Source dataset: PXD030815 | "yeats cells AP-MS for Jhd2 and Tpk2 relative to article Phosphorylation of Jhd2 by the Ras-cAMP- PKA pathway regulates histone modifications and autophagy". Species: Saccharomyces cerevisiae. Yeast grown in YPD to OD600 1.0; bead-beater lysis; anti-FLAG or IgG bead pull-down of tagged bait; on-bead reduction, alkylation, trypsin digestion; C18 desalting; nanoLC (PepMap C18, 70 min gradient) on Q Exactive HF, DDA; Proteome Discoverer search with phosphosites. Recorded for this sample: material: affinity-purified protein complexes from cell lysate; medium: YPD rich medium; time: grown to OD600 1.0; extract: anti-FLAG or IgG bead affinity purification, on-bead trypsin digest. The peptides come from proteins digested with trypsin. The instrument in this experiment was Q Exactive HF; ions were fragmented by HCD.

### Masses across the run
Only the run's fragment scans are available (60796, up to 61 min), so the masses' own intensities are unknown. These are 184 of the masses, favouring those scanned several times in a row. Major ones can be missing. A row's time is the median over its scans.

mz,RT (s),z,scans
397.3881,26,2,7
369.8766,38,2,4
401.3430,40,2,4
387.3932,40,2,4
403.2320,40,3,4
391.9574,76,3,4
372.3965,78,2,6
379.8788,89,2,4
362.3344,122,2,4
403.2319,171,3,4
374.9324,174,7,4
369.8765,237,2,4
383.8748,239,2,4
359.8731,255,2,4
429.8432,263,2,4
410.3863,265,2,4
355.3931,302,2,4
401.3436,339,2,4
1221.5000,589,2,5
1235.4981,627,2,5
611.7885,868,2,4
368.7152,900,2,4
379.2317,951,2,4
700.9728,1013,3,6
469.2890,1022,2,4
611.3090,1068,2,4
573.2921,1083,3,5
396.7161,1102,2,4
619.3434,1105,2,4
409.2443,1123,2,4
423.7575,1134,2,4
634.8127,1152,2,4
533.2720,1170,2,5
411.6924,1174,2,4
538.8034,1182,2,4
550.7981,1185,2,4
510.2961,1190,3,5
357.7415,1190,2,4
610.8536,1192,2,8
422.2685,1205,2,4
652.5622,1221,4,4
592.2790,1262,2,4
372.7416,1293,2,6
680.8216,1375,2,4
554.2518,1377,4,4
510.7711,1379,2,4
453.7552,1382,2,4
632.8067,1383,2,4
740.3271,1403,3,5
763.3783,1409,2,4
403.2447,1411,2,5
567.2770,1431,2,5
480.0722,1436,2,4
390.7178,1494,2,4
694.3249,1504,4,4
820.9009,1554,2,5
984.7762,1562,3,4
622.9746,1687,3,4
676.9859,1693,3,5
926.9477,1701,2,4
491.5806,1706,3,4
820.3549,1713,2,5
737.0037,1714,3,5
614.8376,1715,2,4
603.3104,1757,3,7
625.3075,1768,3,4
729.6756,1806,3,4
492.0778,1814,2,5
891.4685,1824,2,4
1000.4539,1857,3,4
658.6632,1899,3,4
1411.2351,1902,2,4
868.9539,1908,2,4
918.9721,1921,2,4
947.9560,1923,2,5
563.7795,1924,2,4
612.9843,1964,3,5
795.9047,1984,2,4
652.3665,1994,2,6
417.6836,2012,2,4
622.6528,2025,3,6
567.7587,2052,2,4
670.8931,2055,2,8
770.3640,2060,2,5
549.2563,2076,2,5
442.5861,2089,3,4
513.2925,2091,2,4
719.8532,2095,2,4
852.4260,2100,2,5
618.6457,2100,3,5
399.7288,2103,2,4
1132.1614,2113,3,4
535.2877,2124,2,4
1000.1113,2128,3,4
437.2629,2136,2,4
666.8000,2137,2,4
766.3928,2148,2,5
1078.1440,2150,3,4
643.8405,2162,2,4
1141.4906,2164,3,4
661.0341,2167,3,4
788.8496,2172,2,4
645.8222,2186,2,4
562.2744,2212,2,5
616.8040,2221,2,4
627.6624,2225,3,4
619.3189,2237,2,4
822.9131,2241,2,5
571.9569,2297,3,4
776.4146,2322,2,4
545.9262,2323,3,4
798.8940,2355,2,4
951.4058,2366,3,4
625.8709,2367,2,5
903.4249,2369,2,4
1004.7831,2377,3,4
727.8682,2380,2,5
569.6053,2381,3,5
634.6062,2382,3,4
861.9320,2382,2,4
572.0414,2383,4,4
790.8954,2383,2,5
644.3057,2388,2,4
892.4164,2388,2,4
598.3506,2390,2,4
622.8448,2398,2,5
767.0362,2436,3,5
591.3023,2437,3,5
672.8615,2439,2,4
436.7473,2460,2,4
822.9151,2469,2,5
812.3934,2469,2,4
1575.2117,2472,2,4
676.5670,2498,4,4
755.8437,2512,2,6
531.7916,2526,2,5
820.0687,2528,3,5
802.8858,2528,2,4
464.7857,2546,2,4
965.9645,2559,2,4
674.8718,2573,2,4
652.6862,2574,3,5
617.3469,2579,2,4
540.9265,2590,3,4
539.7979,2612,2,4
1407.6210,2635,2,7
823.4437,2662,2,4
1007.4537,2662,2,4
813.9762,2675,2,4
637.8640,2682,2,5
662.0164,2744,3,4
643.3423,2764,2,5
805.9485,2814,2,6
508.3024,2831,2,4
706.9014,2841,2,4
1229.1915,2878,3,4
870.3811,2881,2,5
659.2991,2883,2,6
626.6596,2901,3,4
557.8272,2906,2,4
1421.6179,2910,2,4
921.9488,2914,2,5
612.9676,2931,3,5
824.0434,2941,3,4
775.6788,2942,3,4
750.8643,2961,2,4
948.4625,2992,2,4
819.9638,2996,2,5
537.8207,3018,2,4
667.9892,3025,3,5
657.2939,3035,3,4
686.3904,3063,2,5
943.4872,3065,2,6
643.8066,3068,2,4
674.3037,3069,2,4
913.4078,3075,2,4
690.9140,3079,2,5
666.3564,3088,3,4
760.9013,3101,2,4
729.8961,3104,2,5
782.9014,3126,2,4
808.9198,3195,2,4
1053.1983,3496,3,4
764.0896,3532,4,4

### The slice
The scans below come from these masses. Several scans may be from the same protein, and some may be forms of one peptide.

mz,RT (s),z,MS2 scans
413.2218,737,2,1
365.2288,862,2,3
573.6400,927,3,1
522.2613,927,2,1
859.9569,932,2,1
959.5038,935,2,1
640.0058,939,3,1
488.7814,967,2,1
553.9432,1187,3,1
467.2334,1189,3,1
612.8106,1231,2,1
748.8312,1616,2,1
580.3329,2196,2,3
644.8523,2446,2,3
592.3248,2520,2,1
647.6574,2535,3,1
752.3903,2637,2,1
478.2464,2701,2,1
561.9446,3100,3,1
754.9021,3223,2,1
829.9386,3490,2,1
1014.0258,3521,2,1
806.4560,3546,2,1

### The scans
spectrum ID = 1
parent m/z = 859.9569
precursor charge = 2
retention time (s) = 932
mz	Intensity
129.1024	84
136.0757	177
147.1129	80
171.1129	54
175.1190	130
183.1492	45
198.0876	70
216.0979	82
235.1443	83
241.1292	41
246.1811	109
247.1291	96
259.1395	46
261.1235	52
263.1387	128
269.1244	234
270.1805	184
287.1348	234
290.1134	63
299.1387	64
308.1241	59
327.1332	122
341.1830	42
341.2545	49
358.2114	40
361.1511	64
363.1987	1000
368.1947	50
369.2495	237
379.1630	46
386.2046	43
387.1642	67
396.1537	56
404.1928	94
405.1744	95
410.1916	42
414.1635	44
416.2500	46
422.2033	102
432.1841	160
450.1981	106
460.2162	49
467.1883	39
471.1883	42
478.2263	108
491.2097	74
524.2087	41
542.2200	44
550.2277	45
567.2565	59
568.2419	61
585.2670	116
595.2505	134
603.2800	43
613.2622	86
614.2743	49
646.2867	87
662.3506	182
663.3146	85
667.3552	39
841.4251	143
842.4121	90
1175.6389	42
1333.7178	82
Annotated peaks: {"y1": 147.1129, "y2": 246.1811, "y6": 662.3506, "y11": 1175.6389, "y13": 1333.7178, "y13++": 667.3552, "b3": 216.0979, "b4": 287.1348, "b5": 386.2046, "y1-H2O": 129.1024, "b3-H2O": 198.0876, "b4-H2O": 269.1244, "b5-H2O": 368.1947, "a4": 259.1395, "a5": 358.2114}
Peptide: GGTAVGTGLNTKPGFDVK
How sure: 90%

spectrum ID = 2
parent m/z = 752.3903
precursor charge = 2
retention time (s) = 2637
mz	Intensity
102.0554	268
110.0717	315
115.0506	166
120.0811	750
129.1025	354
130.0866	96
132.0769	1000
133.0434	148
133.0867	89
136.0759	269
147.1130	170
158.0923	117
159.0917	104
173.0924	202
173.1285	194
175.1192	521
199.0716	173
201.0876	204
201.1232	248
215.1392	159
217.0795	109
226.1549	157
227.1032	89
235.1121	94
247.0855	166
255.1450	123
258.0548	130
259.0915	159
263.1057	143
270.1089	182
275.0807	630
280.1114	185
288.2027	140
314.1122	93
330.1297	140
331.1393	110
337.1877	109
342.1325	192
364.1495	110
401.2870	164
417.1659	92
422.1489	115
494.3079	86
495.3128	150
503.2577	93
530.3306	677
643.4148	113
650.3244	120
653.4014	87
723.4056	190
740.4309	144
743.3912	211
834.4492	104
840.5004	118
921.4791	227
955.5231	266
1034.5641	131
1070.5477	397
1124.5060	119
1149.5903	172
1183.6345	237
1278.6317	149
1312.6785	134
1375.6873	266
Annotated peaks: {"y1": 175.1192, "y5": 503.2577, "y6": 650.3244, "y8": 834.4492, "y9": 921.4791, "y10": 1034.5641, "y11": 1149.5903, "y12": 1278.6317, "y13": 1375.6873, "b2": 226.1549, "y1-NH3": 158.0923, "b3-H2O": 337.1877, "prec-H2O++": 743.3912, "internal PED": 342.1325, "imm(E)": 102.0554, "imm(F)": 120.0811}
Peptide: KPEDLSALFGVGDR
How sure: 99%

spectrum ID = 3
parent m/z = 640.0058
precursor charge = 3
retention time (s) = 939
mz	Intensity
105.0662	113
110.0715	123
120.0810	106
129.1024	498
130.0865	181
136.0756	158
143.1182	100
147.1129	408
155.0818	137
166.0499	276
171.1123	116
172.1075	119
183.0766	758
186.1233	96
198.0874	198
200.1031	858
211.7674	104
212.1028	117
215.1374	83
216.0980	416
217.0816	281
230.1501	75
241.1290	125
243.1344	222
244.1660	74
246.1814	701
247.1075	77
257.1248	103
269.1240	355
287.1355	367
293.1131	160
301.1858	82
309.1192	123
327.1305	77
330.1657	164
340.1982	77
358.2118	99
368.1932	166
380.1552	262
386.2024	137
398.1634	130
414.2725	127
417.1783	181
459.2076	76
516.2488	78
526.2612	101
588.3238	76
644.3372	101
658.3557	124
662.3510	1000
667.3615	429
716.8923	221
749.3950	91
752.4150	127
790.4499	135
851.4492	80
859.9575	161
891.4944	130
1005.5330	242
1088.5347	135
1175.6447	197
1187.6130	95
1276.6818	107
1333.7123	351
Relative to scan 1, this peptide measures about 199.10 Da heavier. Recurring here: that scan's y1, y2, y6, y11, y13 and y13++.
Annotated peaks: {"y1": 147.1129, "y2": 246.1814, "y6": 662.3510, "y7": 790.4499, "y8": 891.4944, "y9": 1005.5330, "y11": 1175.6447, "y11++": 588.3238, "y12": 1276.6818, "y13": 1333.7123, "y13++": 667.3615, "y14++": 716.8923, "y15++": 752.4150, "y18++": 859.9575, "b2": 200.1031, "b3": 257.1248, "y1-H2O": 129.1024, "y1-NH3": 130.0865, "y6-H2O": 644.3372, "y13-H2O++": 658.3557, "y18-NH3++": 851.4492, "b2-NH3": 183.0766, "b5-NH3": 398.1634, "a2": 172.1075, "internal AV-CO": 143.1182, "internal PG": 155.0818, "internal AV": 171.1123, "internal NT-H2O": 198.0874, "internal NT": 216.0980, "internal TK": 230.1501, "internal GGTA": 287.1355, "internal TGLN": 386.2024, "internal PGFD": 417.1783, "internal PGFDV": 516.2488, "imm(F)": 120.0810}
Peptide: AQGGTAVGTGLNTKPGFDVK
How sure: 99%

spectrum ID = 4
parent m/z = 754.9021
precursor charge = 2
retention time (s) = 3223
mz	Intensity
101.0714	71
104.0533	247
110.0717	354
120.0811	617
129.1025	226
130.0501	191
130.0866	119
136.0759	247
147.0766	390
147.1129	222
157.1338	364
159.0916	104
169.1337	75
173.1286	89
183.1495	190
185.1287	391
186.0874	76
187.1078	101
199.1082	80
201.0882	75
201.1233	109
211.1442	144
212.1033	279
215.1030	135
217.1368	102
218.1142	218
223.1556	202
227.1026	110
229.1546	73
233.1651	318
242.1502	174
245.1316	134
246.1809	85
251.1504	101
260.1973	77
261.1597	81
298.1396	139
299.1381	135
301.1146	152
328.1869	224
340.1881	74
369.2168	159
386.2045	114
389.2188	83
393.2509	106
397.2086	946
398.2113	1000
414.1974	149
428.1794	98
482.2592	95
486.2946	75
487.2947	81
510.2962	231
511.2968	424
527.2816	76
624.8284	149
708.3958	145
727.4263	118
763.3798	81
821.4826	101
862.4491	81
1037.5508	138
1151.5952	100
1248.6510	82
Annotated peaks: {"y1": 147.1129, "y2": 246.1809, "y3": 393.2509, "y6": 708.3958, "y7": 821.4826, "y9": 1037.5508, "y10": 1151.5952, "y11": 1248.6510, "y11++": 624.8284, "b2": 261.1597, "y1-H2O": 129.1025, "y1-NH3": 130.0866, "y2-NH3": 229.1546, "a2": 233.1651, "imm(F)": 120.0811}
Peptide: FLPNSEISEVFVK
How sure: 98%

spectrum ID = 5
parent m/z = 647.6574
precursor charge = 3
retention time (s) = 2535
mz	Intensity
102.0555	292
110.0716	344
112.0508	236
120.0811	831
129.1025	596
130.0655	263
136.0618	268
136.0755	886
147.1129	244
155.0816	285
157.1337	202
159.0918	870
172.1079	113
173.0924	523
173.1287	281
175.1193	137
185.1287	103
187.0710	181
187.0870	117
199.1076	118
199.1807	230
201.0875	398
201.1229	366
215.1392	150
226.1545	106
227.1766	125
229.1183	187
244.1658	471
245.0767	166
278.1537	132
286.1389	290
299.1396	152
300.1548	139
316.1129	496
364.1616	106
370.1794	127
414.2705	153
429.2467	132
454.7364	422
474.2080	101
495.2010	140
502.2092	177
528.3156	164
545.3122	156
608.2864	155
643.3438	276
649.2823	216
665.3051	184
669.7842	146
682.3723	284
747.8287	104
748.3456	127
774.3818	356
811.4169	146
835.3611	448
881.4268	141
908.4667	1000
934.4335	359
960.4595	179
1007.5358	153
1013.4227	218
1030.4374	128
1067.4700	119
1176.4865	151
Annotated peaks: {"y1": 147.1129, "y2": 244.1658, "y4": 414.2705, "y5": 545.3122, "y6": 682.3723, "y7": 811.4169, "y8": 908.4667, "y8++": 454.7364, "y9": 1007.5358, "b5": 649.2823, "b6": 835.3611, "b7": 934.4335, "y1-H2O": 129.1025, "y2-H2O": 226.1545, "internal PEH": 364.1616, "internal PEHM": 495.2010, "internal PEHML": 608.2864, "internal PEHMLG": 665.3051, "imm(E)": 102.0555, "imm(H)": 110.0716, "imm(F)": 120.0811, "imm(W)": 159.0918}
Peptide: KEFDEWVVPEHMLGPK
How sure: 99%

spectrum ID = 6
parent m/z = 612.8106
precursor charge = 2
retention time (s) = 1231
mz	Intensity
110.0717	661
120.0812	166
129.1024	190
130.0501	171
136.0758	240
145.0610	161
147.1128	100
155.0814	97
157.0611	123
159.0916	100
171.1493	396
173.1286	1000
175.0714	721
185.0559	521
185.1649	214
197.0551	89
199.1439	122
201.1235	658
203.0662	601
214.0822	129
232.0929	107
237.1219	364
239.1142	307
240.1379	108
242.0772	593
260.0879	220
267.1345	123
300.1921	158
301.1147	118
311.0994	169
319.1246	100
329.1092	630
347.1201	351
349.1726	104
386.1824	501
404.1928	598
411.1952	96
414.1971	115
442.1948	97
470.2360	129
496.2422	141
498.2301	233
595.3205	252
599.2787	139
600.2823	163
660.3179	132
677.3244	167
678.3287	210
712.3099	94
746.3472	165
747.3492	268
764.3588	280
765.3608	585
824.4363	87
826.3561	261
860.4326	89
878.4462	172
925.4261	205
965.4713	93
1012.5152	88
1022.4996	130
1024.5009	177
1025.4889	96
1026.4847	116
Annotated peaks: {"y1": 147.1128, "y3": 349.1726, "y4": 496.2422, "y6": 712.3099, "y7": 826.3561, "y8": 925.4261, "y9": 1024.5009, "b2": 201.1235, "b3": 300.1921, "y1-H2O": 129.1024, "a2": 173.1286, "imm(F)": 120.0812}
Peptide: SIVVNTDFSDK
How sure: 99%

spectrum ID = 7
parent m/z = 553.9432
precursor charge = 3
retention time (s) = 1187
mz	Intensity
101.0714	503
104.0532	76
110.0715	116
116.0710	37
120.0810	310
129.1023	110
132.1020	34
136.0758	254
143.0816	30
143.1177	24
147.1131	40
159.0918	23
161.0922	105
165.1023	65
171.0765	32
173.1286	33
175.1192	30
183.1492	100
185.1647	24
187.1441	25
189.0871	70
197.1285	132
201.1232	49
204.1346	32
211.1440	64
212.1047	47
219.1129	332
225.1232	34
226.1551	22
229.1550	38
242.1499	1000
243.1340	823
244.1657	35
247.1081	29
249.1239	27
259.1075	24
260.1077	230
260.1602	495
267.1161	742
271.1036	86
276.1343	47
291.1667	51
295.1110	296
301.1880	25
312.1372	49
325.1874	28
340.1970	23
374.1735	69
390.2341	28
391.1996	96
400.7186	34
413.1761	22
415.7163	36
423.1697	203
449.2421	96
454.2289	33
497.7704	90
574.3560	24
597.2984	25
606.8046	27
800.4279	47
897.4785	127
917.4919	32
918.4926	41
Annotated peaks: {"y2": 271.1036, "y4": 413.1761, "y6": 597.2984, "y11++": 606.8046, "b2": 276.1343, "b2-NH3": 259.1075, "imm(Q)": 101.0714, "imm(H)": 110.0715, "imm(F)": 120.0810}
Peptide: FQTAPNKFEALAAHD
How sure: 40%

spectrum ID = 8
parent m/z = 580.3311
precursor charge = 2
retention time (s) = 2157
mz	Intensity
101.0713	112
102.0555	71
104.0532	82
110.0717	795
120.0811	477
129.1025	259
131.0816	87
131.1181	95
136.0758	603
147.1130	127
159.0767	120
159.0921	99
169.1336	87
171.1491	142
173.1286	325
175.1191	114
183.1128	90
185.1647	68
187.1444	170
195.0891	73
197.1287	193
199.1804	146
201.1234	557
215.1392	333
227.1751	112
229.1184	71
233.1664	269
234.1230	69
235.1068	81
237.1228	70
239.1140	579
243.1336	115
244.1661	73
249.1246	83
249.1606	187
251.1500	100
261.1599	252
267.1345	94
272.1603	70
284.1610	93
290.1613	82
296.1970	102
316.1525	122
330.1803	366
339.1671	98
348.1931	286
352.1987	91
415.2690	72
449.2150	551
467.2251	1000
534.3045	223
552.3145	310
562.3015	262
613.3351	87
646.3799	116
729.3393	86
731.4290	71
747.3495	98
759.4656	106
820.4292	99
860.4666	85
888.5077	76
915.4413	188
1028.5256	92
Annotated peaks: {"y1": 147.1130, "y6": 646.3799, "y7": 759.4656, "y8": 888.5077, "b2": 159.0767, "b3": 272.1603, "y1-H2O": 129.1025, "a2": 131.0816, "a3": 244.1661, "imm(E)": 102.0555}
Peptide: SALELGVLTEK
How sure: 70%

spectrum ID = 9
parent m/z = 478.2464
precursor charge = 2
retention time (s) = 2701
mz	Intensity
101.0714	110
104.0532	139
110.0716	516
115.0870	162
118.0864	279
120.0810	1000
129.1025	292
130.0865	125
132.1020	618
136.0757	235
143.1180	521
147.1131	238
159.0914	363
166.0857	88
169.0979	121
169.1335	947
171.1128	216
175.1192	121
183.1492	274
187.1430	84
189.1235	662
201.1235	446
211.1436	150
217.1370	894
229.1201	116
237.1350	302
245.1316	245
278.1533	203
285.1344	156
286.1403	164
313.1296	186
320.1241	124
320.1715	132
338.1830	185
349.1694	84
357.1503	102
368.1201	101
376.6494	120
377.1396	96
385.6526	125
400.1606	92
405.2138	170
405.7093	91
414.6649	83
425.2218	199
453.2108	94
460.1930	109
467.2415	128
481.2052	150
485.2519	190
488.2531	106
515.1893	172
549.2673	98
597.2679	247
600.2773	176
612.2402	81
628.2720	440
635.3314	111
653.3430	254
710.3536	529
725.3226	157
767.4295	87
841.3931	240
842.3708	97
Annotated peaks: {"y1": 118.0864, "b2": 229.1201, "b4": 481.2052, "b5": 628.2720, "b6": 725.3226, "a2": 201.1235, "a4": 453.2108, "a5": 600.2773, "internal DDH": 368.1201, "internal DHF": 400.1606, "internal DDHF": 515.1893, "imm(H)": 110.0716, "imm(F)": 120.0810}
Peptide: LDDHFPLV
How sure: 75%

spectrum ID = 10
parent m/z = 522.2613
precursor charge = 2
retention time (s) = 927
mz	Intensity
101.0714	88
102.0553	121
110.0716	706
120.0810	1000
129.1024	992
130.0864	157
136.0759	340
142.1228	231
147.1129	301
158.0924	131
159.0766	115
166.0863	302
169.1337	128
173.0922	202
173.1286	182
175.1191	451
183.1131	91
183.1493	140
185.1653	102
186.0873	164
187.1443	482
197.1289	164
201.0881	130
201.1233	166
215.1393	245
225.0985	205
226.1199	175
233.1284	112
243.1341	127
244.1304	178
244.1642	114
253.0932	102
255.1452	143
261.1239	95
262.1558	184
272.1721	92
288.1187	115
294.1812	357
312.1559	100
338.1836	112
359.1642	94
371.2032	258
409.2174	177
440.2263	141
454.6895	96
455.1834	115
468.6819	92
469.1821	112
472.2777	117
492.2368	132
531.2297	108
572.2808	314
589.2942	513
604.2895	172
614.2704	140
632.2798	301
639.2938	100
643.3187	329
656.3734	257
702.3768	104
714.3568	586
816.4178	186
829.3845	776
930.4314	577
Annotated peaks: {"y1": 175.1191, "y3": 409.2174, "y4": 572.2808, "y5": 643.3187, "y6": 714.3568, "y7": 829.3845, "y8": 930.4314, "b2": 215.1393, "y1-NH3": 158.0924, "b2-H2O": 197.1289, "b3-H2O": 312.1559, "a2": 187.1443, "internal TDA": 288.1187, "imm(F)": 120.0810, "imm(Y)": 136.0759}
Peptide: ITDAAYSFR
How sure: 99%

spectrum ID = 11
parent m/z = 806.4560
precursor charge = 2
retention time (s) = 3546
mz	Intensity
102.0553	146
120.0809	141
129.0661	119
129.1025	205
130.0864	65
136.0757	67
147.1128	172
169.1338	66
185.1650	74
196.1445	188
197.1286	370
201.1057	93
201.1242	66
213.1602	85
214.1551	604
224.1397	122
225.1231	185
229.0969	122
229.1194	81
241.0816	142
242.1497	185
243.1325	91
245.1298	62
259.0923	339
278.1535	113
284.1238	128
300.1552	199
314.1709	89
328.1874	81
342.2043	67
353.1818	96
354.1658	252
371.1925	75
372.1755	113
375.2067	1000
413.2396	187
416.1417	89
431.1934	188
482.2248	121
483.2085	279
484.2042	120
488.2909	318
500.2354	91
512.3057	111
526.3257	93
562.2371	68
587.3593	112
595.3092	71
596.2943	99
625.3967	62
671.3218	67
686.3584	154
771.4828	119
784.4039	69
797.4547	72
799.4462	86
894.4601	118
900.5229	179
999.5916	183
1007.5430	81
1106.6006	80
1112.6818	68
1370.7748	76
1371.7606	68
Annotated peaks: {"y1": 147.1128, "y2": 278.1535, "y3": 375.2067, "y4": 488.2909, "y5": 587.3593, "y7": 771.4828, "y8": 900.5229, "y9": 999.5916, "y10": 1112.6818, "b2": 242.1497, "b3": 371.1925, "b4": 500.2354, "y1-H2O": 129.1025, "y1-NH3": 130.0864, "b2-H2O": 224.1397, "b2-NH3": 225.1231, "b3-H2O": 353.1818, "b3-NH3": 354.1658, "b4-H2O": 482.2248, "b4-NH3": 483.2085, "b5-H2O": 595.3092, "b5-NH3": 596.2943, "b8-H2O": 894.4601, "b9-H2O": 1007.5430, "b10-H2O": 1106.6006, "a2": 214.1551, "prec-H2O++": 797.4547, "internal LV-CO": 185.1650, "internal VE-CO": 201.1242, "internal LV": 213.1602, "internal VE": 229.1194, "internal EE-H2O": 241.0816, "internal IE": 243.1325, "internal EE": 259.0923, "internal VEA": 300.1552, "internal EAI": 314.1709, "internal ELV": 342.2043, "internal IEE": 372.1755, "internal LVEA": 413.2396, "imm(E)": 102.0553}
Peptide: QIEELVEAIVLPMK
How sure: 99%

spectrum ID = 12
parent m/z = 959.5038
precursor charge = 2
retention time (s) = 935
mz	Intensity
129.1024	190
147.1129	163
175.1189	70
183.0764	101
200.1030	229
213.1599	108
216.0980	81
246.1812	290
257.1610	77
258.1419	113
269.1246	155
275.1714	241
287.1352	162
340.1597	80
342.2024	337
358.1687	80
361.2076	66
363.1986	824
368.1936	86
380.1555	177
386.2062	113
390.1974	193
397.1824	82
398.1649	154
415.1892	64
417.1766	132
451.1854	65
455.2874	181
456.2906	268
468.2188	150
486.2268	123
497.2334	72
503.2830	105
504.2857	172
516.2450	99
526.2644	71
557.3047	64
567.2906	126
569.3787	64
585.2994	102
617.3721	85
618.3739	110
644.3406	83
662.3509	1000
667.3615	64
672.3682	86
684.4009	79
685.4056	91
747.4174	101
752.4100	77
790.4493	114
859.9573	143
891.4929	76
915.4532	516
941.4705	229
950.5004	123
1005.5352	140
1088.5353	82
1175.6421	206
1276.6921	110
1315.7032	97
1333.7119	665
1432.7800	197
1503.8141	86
Same neutral mass as scan 3, at another charge and at about the same time. Shared peaks include scan 3's y8, y9, y11, y12, y13, y13++, y15++ and y18++.
Annotated peaks: {"y1": 147.1129, "y2": 246.1812, "y3": 361.2076, "y6": 662.3509, "y7": 790.4493, "y8": 891.4929, "y9": 1005.5352, "y11": 1175.6421, "y12": 1276.6921, "y13": 1333.7119, "y13++": 667.3615, "y14": 1432.7800, "y15": 1503.8141, "y15++": 752.4100, "y18++": 859.9573, "b2": 200.1030, "b5": 415.1892, "b6": 486.2268, "b7": 585.2994, "y1-H2O": 129.1024, "y6-H2O": 644.3406, "y13-H2O": 1315.7032, "b2-NH3": 183.0764, "b5-H2O": 397.1824, "b5-NH3": 398.1649, "b6-H2O": 468.2188, "b7-H2O": 567.2906, "a7": 557.3047, "prec-H2O++": 950.5004, "internal NT": 216.0980, "internal GGTA": 287.1352, "internal TGLN": 386.2062, "internal PGFD": 417.1766, "internal PGFDV": 516.2450}
Peptide: AQGGTAVGTGLNTKPGFDVK
How sure: 99%

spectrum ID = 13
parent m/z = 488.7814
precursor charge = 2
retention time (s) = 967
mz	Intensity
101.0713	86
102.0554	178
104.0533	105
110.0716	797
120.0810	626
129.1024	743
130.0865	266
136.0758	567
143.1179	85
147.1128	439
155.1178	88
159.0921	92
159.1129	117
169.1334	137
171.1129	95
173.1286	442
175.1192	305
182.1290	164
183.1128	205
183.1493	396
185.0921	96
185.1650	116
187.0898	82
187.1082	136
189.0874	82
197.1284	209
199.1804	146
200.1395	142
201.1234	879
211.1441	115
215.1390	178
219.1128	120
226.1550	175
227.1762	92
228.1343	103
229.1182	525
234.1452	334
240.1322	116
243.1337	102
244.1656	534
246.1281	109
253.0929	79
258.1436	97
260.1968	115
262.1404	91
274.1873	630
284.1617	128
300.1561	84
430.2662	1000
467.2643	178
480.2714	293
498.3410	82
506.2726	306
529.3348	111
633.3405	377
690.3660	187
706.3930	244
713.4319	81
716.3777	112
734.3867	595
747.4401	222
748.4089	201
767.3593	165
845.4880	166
Annotated peaks: {"y1": 147.1128, "y2": 234.1452, "y4": 430.2662, "y5": 529.3348, "y7": 747.4401, "b2": 229.1182, "b3": 300.1561, "y1-H2O": 129.1024, "y1-NH3": 130.0865, "a2": 201.1234, "internal PVS": 284.1617, "imm(E)": 102.0554, "imm(F)": 120.0810}
Peptide: VEAFVPVSK as its M+1 isotope
How sure: 99%

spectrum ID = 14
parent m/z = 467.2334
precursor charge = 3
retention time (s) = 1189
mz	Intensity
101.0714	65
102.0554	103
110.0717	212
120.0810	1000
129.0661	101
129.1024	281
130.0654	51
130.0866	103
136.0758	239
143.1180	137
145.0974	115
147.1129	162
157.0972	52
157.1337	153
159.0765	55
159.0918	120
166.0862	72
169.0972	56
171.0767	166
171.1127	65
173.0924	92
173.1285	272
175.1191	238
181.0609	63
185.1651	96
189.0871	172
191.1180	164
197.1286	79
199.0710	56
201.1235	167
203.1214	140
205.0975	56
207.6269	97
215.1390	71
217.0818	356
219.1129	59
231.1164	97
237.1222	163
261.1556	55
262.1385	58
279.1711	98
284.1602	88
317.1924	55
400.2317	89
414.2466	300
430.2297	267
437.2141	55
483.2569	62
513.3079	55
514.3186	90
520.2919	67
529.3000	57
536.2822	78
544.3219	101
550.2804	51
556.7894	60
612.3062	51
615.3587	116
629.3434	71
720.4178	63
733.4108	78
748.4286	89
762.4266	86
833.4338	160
Annotated peaks: {"y1": 147.1129, "y2": 262.1385, "y4": 430.2297, "y5": 529.3000, "y9++": 483.2569, "y10++": 556.7894, "b2": 217.0818, "y1-H2O": 129.1024, "y1-NH3": 130.0866, "b2-H2O": 199.0710, "a2": 189.0871, "internal GEIH": 437.2141, "imm(E)": 102.0554, "imm(H)": 110.0717, "imm(F)": 120.0810}
Peptide: TDAFGEIHVPADK
How sure: 99%

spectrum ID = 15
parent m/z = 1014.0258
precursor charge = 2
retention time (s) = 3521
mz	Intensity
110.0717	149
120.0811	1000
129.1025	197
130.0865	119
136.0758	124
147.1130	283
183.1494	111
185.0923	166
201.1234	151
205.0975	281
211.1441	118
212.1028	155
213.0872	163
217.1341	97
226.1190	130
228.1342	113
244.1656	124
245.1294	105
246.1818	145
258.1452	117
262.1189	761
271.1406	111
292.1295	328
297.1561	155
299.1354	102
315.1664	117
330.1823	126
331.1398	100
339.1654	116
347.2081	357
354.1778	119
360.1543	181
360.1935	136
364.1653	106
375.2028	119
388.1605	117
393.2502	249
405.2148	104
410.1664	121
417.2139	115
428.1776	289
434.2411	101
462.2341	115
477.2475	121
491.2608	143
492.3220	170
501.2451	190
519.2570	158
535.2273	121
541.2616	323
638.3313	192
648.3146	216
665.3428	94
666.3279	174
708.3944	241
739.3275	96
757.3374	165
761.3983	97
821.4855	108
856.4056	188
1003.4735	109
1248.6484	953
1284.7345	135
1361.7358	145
Against scan 4, the neutral mass is about 518.25 Da heavier. Shared peaks include scan 4's y1, y2, y3, y6, y7 and y11.
Annotated peaks: {"y1": 147.1130, "y2": 246.1818, "y3": 393.2502, "y4": 492.3220, "y6": 708.3944, "y7": 821.4855, "y11": 1248.6484, "y12": 1361.7358, "b2": 205.0975, "b3": 262.1189, "b4": 375.2028, "b5": 462.2341, "b6": 519.2570, "b7": 666.3279, "y1-H2O": 129.1025, "y1-NH3": 130.0865, "b6-H2O": 501.2451, "b7-H2O": 648.3146, "b8-H2O": 761.3983, "a4": 347.2081, "a5": 434.2411, "a6": 491.2608, "a7": 638.3313, "internal LP-CO": 183.1494, "internal LS": 201.1234, "internal LP": 211.1441, "internal PN": 212.1028, "internal GGL": 228.1342, "internal GLS": 258.1452, "internal SGF": 292.1295, "internal PNS": 299.1354, "internal GGLS": 315.1664, "internal LSGF": 405.2148, "internal PNSE": 428.1776, "internal PNSEI": 541.2616, "imm(F)": 120.0811}
Peptide: FGGLSGFLPNSEISEVFVK
How sure: 99%

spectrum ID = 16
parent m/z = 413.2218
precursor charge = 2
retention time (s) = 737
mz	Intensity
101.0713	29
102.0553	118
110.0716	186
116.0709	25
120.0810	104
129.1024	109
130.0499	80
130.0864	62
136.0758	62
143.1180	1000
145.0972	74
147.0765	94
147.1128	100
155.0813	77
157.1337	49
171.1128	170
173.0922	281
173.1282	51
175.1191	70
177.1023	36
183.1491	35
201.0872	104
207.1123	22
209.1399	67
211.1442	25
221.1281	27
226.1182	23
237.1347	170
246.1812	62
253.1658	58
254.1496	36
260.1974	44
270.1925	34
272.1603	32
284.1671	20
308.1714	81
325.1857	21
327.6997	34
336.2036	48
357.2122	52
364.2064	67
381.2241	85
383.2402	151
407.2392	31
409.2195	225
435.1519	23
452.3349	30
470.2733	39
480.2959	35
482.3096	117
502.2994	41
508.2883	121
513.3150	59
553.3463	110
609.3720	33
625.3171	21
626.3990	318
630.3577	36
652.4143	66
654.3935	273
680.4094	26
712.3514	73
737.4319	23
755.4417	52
Annotated peaks: {"y1": 147.1128, "y2": 260.1974, "y5": 625.3171, "y6": 712.3514, "y1-H2O": 129.1024, "y1-NH3": 130.0864, "a2": 173.1282, "imm(Y)": 136.0758}
Peptide: LSDSYLK
How sure: 90%

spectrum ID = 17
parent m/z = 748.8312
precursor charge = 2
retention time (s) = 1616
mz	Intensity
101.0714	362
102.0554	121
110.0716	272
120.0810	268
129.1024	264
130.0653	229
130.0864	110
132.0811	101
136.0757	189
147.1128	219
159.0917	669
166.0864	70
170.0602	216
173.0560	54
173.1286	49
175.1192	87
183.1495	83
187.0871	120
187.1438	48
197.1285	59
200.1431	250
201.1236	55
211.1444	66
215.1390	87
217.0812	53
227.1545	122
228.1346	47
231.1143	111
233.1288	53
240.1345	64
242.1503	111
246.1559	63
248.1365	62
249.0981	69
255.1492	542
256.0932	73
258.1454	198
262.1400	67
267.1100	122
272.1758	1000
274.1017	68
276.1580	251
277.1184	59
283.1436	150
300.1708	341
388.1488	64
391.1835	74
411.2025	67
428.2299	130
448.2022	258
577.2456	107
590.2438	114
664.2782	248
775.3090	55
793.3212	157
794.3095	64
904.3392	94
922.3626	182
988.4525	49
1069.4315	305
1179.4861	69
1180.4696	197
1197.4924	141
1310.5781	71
Annotated peaks: {"y1": 147.1128, "y2": 276.1580, "y3": 391.1835, "y4": 448.2022, "y5": 577.2456, "y6": 664.2782, "y7": 793.3212, "y8": 922.3626, "y9": 1069.4315, "y10": 1197.4924, "y11": 1310.5781, "b2": 300.1708, "b3": 428.2299, "y1-H2O": 129.1024, "y1-NH3": 130.0864, "y2-H2O": 258.1454, "y7-H2O": 775.3090, "y10-H2O": 1179.4861, "y10-NH3": 1180.4696, "y10-H2O++": 590.2438, "b3-NH3": 411.2025, "a2": 272.1758, "internal GD": 173.0560, "internal ES": 217.0812, "internal LQ": 242.1503, "internal SEG-H2O": 256.0932, "internal SEG": 274.1017, "internal FE": 277.1184, "imm(Q)": 101.0714, "imm(E)": 102.0554, "imm(F)": 120.0810, "imm(W)": 159.0917}
Peptide: WLQFEESEGDEK
How sure: 99%

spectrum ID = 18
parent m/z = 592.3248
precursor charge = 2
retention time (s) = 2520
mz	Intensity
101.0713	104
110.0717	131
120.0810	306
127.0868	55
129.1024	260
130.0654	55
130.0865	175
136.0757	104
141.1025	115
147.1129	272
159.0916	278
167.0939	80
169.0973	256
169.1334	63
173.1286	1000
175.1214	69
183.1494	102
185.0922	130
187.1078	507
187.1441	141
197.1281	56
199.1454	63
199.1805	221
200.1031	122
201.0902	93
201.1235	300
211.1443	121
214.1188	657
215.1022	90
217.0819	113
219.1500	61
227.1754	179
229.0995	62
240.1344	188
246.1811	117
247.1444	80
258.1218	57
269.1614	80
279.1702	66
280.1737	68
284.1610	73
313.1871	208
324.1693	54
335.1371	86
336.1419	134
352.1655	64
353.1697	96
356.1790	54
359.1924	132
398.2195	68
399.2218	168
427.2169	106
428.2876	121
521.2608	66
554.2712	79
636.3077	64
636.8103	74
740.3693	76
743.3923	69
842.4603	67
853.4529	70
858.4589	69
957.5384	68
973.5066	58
Annotated peaks: {"y1": 147.1129, "y3": 359.1924, "y7": 743.3923, "y8": 842.4603, "y9": 973.5066, "b2": 211.1443, "y1-H2O": 129.1024, "y1-NH3": 130.0865, "a2": 183.1494}
Peptide: LPMVGLVDPDK
How sure: 85%

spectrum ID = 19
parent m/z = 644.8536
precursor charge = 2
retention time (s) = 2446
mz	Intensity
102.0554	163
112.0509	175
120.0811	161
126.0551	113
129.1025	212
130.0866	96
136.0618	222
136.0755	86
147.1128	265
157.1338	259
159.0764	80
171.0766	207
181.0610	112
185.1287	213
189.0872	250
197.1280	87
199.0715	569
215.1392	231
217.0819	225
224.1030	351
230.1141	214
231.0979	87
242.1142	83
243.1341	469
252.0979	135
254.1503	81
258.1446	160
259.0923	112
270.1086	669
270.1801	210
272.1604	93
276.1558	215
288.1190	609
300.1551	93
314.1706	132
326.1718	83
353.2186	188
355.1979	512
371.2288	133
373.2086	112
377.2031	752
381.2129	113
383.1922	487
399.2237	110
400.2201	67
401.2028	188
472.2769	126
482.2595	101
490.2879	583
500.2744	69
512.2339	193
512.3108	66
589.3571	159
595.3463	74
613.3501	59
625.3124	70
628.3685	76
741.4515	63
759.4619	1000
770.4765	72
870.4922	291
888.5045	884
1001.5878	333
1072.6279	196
Annotated peaks: {"y1": 147.1128, "y2": 276.1558, "y3": 377.2031, "y4": 490.2879, "y5": 589.3571, "y7": 759.4619, "y8": 888.5045, "y9": 1001.5878, "y10": 1072.6279, "b2": 217.0819, "b3": 288.1190, "b4": 401.2028, "y1-H2O": 129.1025, "y1-NH3": 130.0866, "y2-H2O": 258.1446, "y4-H2O": 472.2769, "y6-H2O": 628.3685, "y7-H2O": 741.4515, "y7-H2O++": 371.2288, "y8-H2O": 870.4922, "b2-H2O": 199.0715, "b3-H2O": 270.1086, "b4-H2O": 383.1922, "b5-H2O": 512.2339, "a1": 102.0554, "a2": 189.0872, "a4": 373.2086, "internal AL-CO": 157.1338, "internal SA": 159.0764, "internal AL": 185.1287, "internal LT-H2O": 197.1280, "internal LT": 215.1392, "internal TE": 231.0979, "internal LE": 243.1341, "internal SAL-H2O": 254.1503, "internal LGV": 270.1801, "internal SAL": 272.1604, "internal ELG": 300.1551, "internal ALE": 314.1706, "internal ELGV": 399.2237}
Peptide: ESALELGVLTEK
How sure: 99%

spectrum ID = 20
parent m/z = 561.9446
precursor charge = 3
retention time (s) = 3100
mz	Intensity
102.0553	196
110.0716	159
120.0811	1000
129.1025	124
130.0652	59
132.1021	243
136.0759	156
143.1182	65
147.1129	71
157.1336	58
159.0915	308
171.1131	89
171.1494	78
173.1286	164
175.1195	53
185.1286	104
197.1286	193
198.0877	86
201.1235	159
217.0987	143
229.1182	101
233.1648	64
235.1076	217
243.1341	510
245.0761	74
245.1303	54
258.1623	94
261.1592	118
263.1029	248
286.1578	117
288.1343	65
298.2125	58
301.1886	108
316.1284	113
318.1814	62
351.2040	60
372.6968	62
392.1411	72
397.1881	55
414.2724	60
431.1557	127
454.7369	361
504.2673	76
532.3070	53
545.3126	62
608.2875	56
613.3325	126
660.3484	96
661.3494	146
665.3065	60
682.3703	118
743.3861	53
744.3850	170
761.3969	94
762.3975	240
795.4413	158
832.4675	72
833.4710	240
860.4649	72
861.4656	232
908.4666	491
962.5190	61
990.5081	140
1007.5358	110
Against scan 5, the neutral mass is about 257.14 Da lighter. Shared peaks include that scan's y1, y4, y5, y6, y8, y8++ and y9. Shifted by that mass: scan 5's b5 to 392.1411 (b3 here).
Annotated peaks: {"y1": 147.1129, "y3": 301.1886, "y4": 414.2724, "y5": 545.3126, "y6": 682.3703, "y8": 908.4666, "y8++": 454.7369, "y9": 1007.5358, "y9++": 504.2673, "b2": 263.1029, "b3": 392.1411, "y1-H2O": 129.1025, "y9-NH3": 990.5081, "a2": 235.1076, "internal DEW": 431.1557, "internal PEHML": 608.2875, "internal PEHMLG": 665.3065, "imm(E)": 102.0553, "imm(H)": 110.0716, "imm(F)": 120.0811, "imm(W)": 159.0915}
Peptide: FDEWVVPEHMLGPK
How sure: 99%

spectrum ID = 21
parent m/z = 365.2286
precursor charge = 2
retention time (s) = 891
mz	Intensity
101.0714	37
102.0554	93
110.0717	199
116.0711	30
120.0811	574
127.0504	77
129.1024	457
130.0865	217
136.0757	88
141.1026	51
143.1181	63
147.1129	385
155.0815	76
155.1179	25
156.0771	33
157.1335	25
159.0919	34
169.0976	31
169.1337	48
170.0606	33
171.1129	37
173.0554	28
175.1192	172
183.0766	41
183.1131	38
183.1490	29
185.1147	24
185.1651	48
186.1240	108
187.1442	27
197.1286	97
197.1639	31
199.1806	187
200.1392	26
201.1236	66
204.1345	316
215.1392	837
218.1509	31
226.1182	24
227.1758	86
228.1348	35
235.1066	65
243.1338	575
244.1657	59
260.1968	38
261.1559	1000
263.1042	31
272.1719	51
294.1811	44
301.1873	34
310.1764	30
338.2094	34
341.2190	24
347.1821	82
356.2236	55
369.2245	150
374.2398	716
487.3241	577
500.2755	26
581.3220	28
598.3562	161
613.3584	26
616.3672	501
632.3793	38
Annotated peaks: {"y1": 147.1129, "y2": 204.1345, "y3": 261.1559, "y4": 374.2398, "y5": 487.3241, "y5++": 244.1657, "y6": 616.3672, "b2": 243.1338, "y1-H2O": 129.1024, "y1-NH3": 130.0865, "y2-H2O": 186.1240, "y6-H2O": 598.3562, "b3-H2O": 338.2094, "a2": 215.1392, "internal LG-CO": 143.1181, "internal LG": 171.1129, "internal IL-CO": 199.1806, "internal IL": 227.1758, "internal LGG": 228.1348, "internal ILGG": 341.2190, "imm(E)": 102.0554}
Peptide: IEILGGK
How sure: 99%

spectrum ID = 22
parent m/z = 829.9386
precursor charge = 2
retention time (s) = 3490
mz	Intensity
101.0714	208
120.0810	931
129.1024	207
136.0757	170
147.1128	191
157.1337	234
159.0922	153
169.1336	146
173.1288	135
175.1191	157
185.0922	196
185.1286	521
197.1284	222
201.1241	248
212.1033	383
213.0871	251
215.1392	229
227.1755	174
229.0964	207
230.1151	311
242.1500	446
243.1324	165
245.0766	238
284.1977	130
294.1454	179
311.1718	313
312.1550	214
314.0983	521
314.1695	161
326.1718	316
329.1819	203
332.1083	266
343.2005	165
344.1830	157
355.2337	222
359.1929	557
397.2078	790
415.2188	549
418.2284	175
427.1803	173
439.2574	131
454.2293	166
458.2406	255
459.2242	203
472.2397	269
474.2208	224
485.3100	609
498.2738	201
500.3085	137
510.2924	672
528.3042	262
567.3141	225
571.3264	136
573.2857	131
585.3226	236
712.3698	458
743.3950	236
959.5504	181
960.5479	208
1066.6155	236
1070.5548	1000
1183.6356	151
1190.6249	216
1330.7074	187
Against scan 18, this peptide measures about 475.23 Da heavier. Recurring here: that scan's y1, y3 and y7.
Annotated peaks: {"y1": 147.1128, "y3": 359.1929, "y4": 474.2208, "y5": 573.2857, "y7": 743.3950, "y10": 1070.5548, "y11": 1183.6356, "y12": 1330.7074, "b2": 230.1151, "b3": 329.1819, "y1-H2O": 129.1024, "b2-H2O": 212.1033, "b2-NH3": 213.0871, "b3-H2O": 311.1718, "b3-NH3": 312.1550, "b4-H2O": 458.2406, "b4-NH3": 459.2242, "b5-H2O": 571.3264, "a1": 101.0714, "internal VDPD": 427.1803, "internal PMVGL": 498.2738, "imm(F)": 120.0810}
Peptide: QTVFLPMVGLVDPDK
How sure: 90%

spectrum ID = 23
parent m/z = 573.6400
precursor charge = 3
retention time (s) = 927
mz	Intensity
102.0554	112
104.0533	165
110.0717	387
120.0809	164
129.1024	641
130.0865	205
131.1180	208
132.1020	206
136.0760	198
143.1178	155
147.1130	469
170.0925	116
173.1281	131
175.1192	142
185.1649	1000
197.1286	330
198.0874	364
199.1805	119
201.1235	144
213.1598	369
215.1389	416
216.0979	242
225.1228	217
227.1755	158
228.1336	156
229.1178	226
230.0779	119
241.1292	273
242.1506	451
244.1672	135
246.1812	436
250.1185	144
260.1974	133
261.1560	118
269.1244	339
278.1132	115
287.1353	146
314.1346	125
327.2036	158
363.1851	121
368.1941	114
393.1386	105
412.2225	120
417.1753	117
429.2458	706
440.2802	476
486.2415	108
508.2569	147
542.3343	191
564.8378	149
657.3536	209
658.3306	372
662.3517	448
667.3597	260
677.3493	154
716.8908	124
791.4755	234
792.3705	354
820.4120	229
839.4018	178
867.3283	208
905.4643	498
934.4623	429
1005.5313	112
Same neutral mass as scan 1, in a different charge state and at about the same time. Recurring here: that scan's b3, b4, y1, y2, y6 and y13++.
Annotated peaks: {"y1": 147.1130, "y2": 246.1812, "y6": 662.3517, "y9": 1005.5313, "y13++": 667.3597, "y14++": 716.8908, "b3": 216.0979, "b4": 287.1353, "y1-H2O": 129.1024, "y1-NH3": 130.0865, "b3-H2O": 198.0874, "b4-H2O": 269.1244, "b5-H2O": 368.1941, "internal AVG": 228.1336, "internal TKP": 327.2036, "internal PGFD": 417.1753, "imm(F)": 120.0809}
Peptide: GGTAVGTGLNTKPGFDVK
How sure: 90%

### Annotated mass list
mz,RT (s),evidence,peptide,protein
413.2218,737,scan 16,LSDSYLK,RRP5
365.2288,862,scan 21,IEILGGK,FUM1
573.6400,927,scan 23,GGTAVGTGLNTKPGFDVK,FUM1
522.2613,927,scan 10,ITDAAYSFR,FUM1
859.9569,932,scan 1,GGTAVGTGLNTKPGFDVK,FUM1
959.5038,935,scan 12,AQGGTAVGTGLNTKPGFDVK,FUM1
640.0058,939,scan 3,AQGGTAVGTGLNTKPGFDVK,FUM1
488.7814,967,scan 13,VEAFVPVSK as its M+1 isotope,RRP5
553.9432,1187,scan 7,FQTAPNKFEALAAHD (only a guess),"FUM1, if the peptide is right"
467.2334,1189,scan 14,TDAFGEIHVPADK,FUM1
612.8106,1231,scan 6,SIVVNTDFSDK,RRP5
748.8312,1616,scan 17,WLQFEESEGDEK,RRP5
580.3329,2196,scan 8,SALELGVLTEK (uncertain),"FUM1, if the peptide is right"
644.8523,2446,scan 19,ESALELGVLTEK,FUM1
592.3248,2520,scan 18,LPMVGLVDPDK,RPT5
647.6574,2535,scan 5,KEFDEWVVPEHMLGPK,FUM1
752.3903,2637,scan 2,KPEDLSALFGVGDR,RRP5
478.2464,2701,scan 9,LDDHFPLV (uncertain),"FUM1, if the peptide is right"
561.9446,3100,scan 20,FDEWVVPEHMLGPK,FUM1
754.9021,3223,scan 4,FLPNSEISEVFVK,RRP5
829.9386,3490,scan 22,QTVFLPMVGLVDPDK,RPT5
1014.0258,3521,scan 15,FGGLSGFLPNSEISEVFVK,RRP5
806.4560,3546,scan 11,QIEELVEAIVLPMK,RPT5

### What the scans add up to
- Scans 1, 3, 5, 10, 12, 14, 19, 20, 21 and 23: 8 peptides of Fumarate hydratase, mitochondrial (FUM1, P08417). These scans cover residues 32-44, 141-147, 251-270, 401-409 and 462-488 of its 488 residues. Scans 7, 8 and 9 may belong here too.
- Scans 2, 4, 6, 13, 15, 16 and 17: 7 peptides of rRNA biogenesis protein RRP5 (RRP5, Q05022). These scans cover residues 312-322, 627-645, 1200-1215, 1303-1316 and 1695-1706 of its 1729 residues.
- Scans 11, 18 and 22: 3 peptides of 26S proteasome regulatory subunit 6A (RPT5, P33297). These scans cover residues 125-139 and 189-202 of its 434 residues.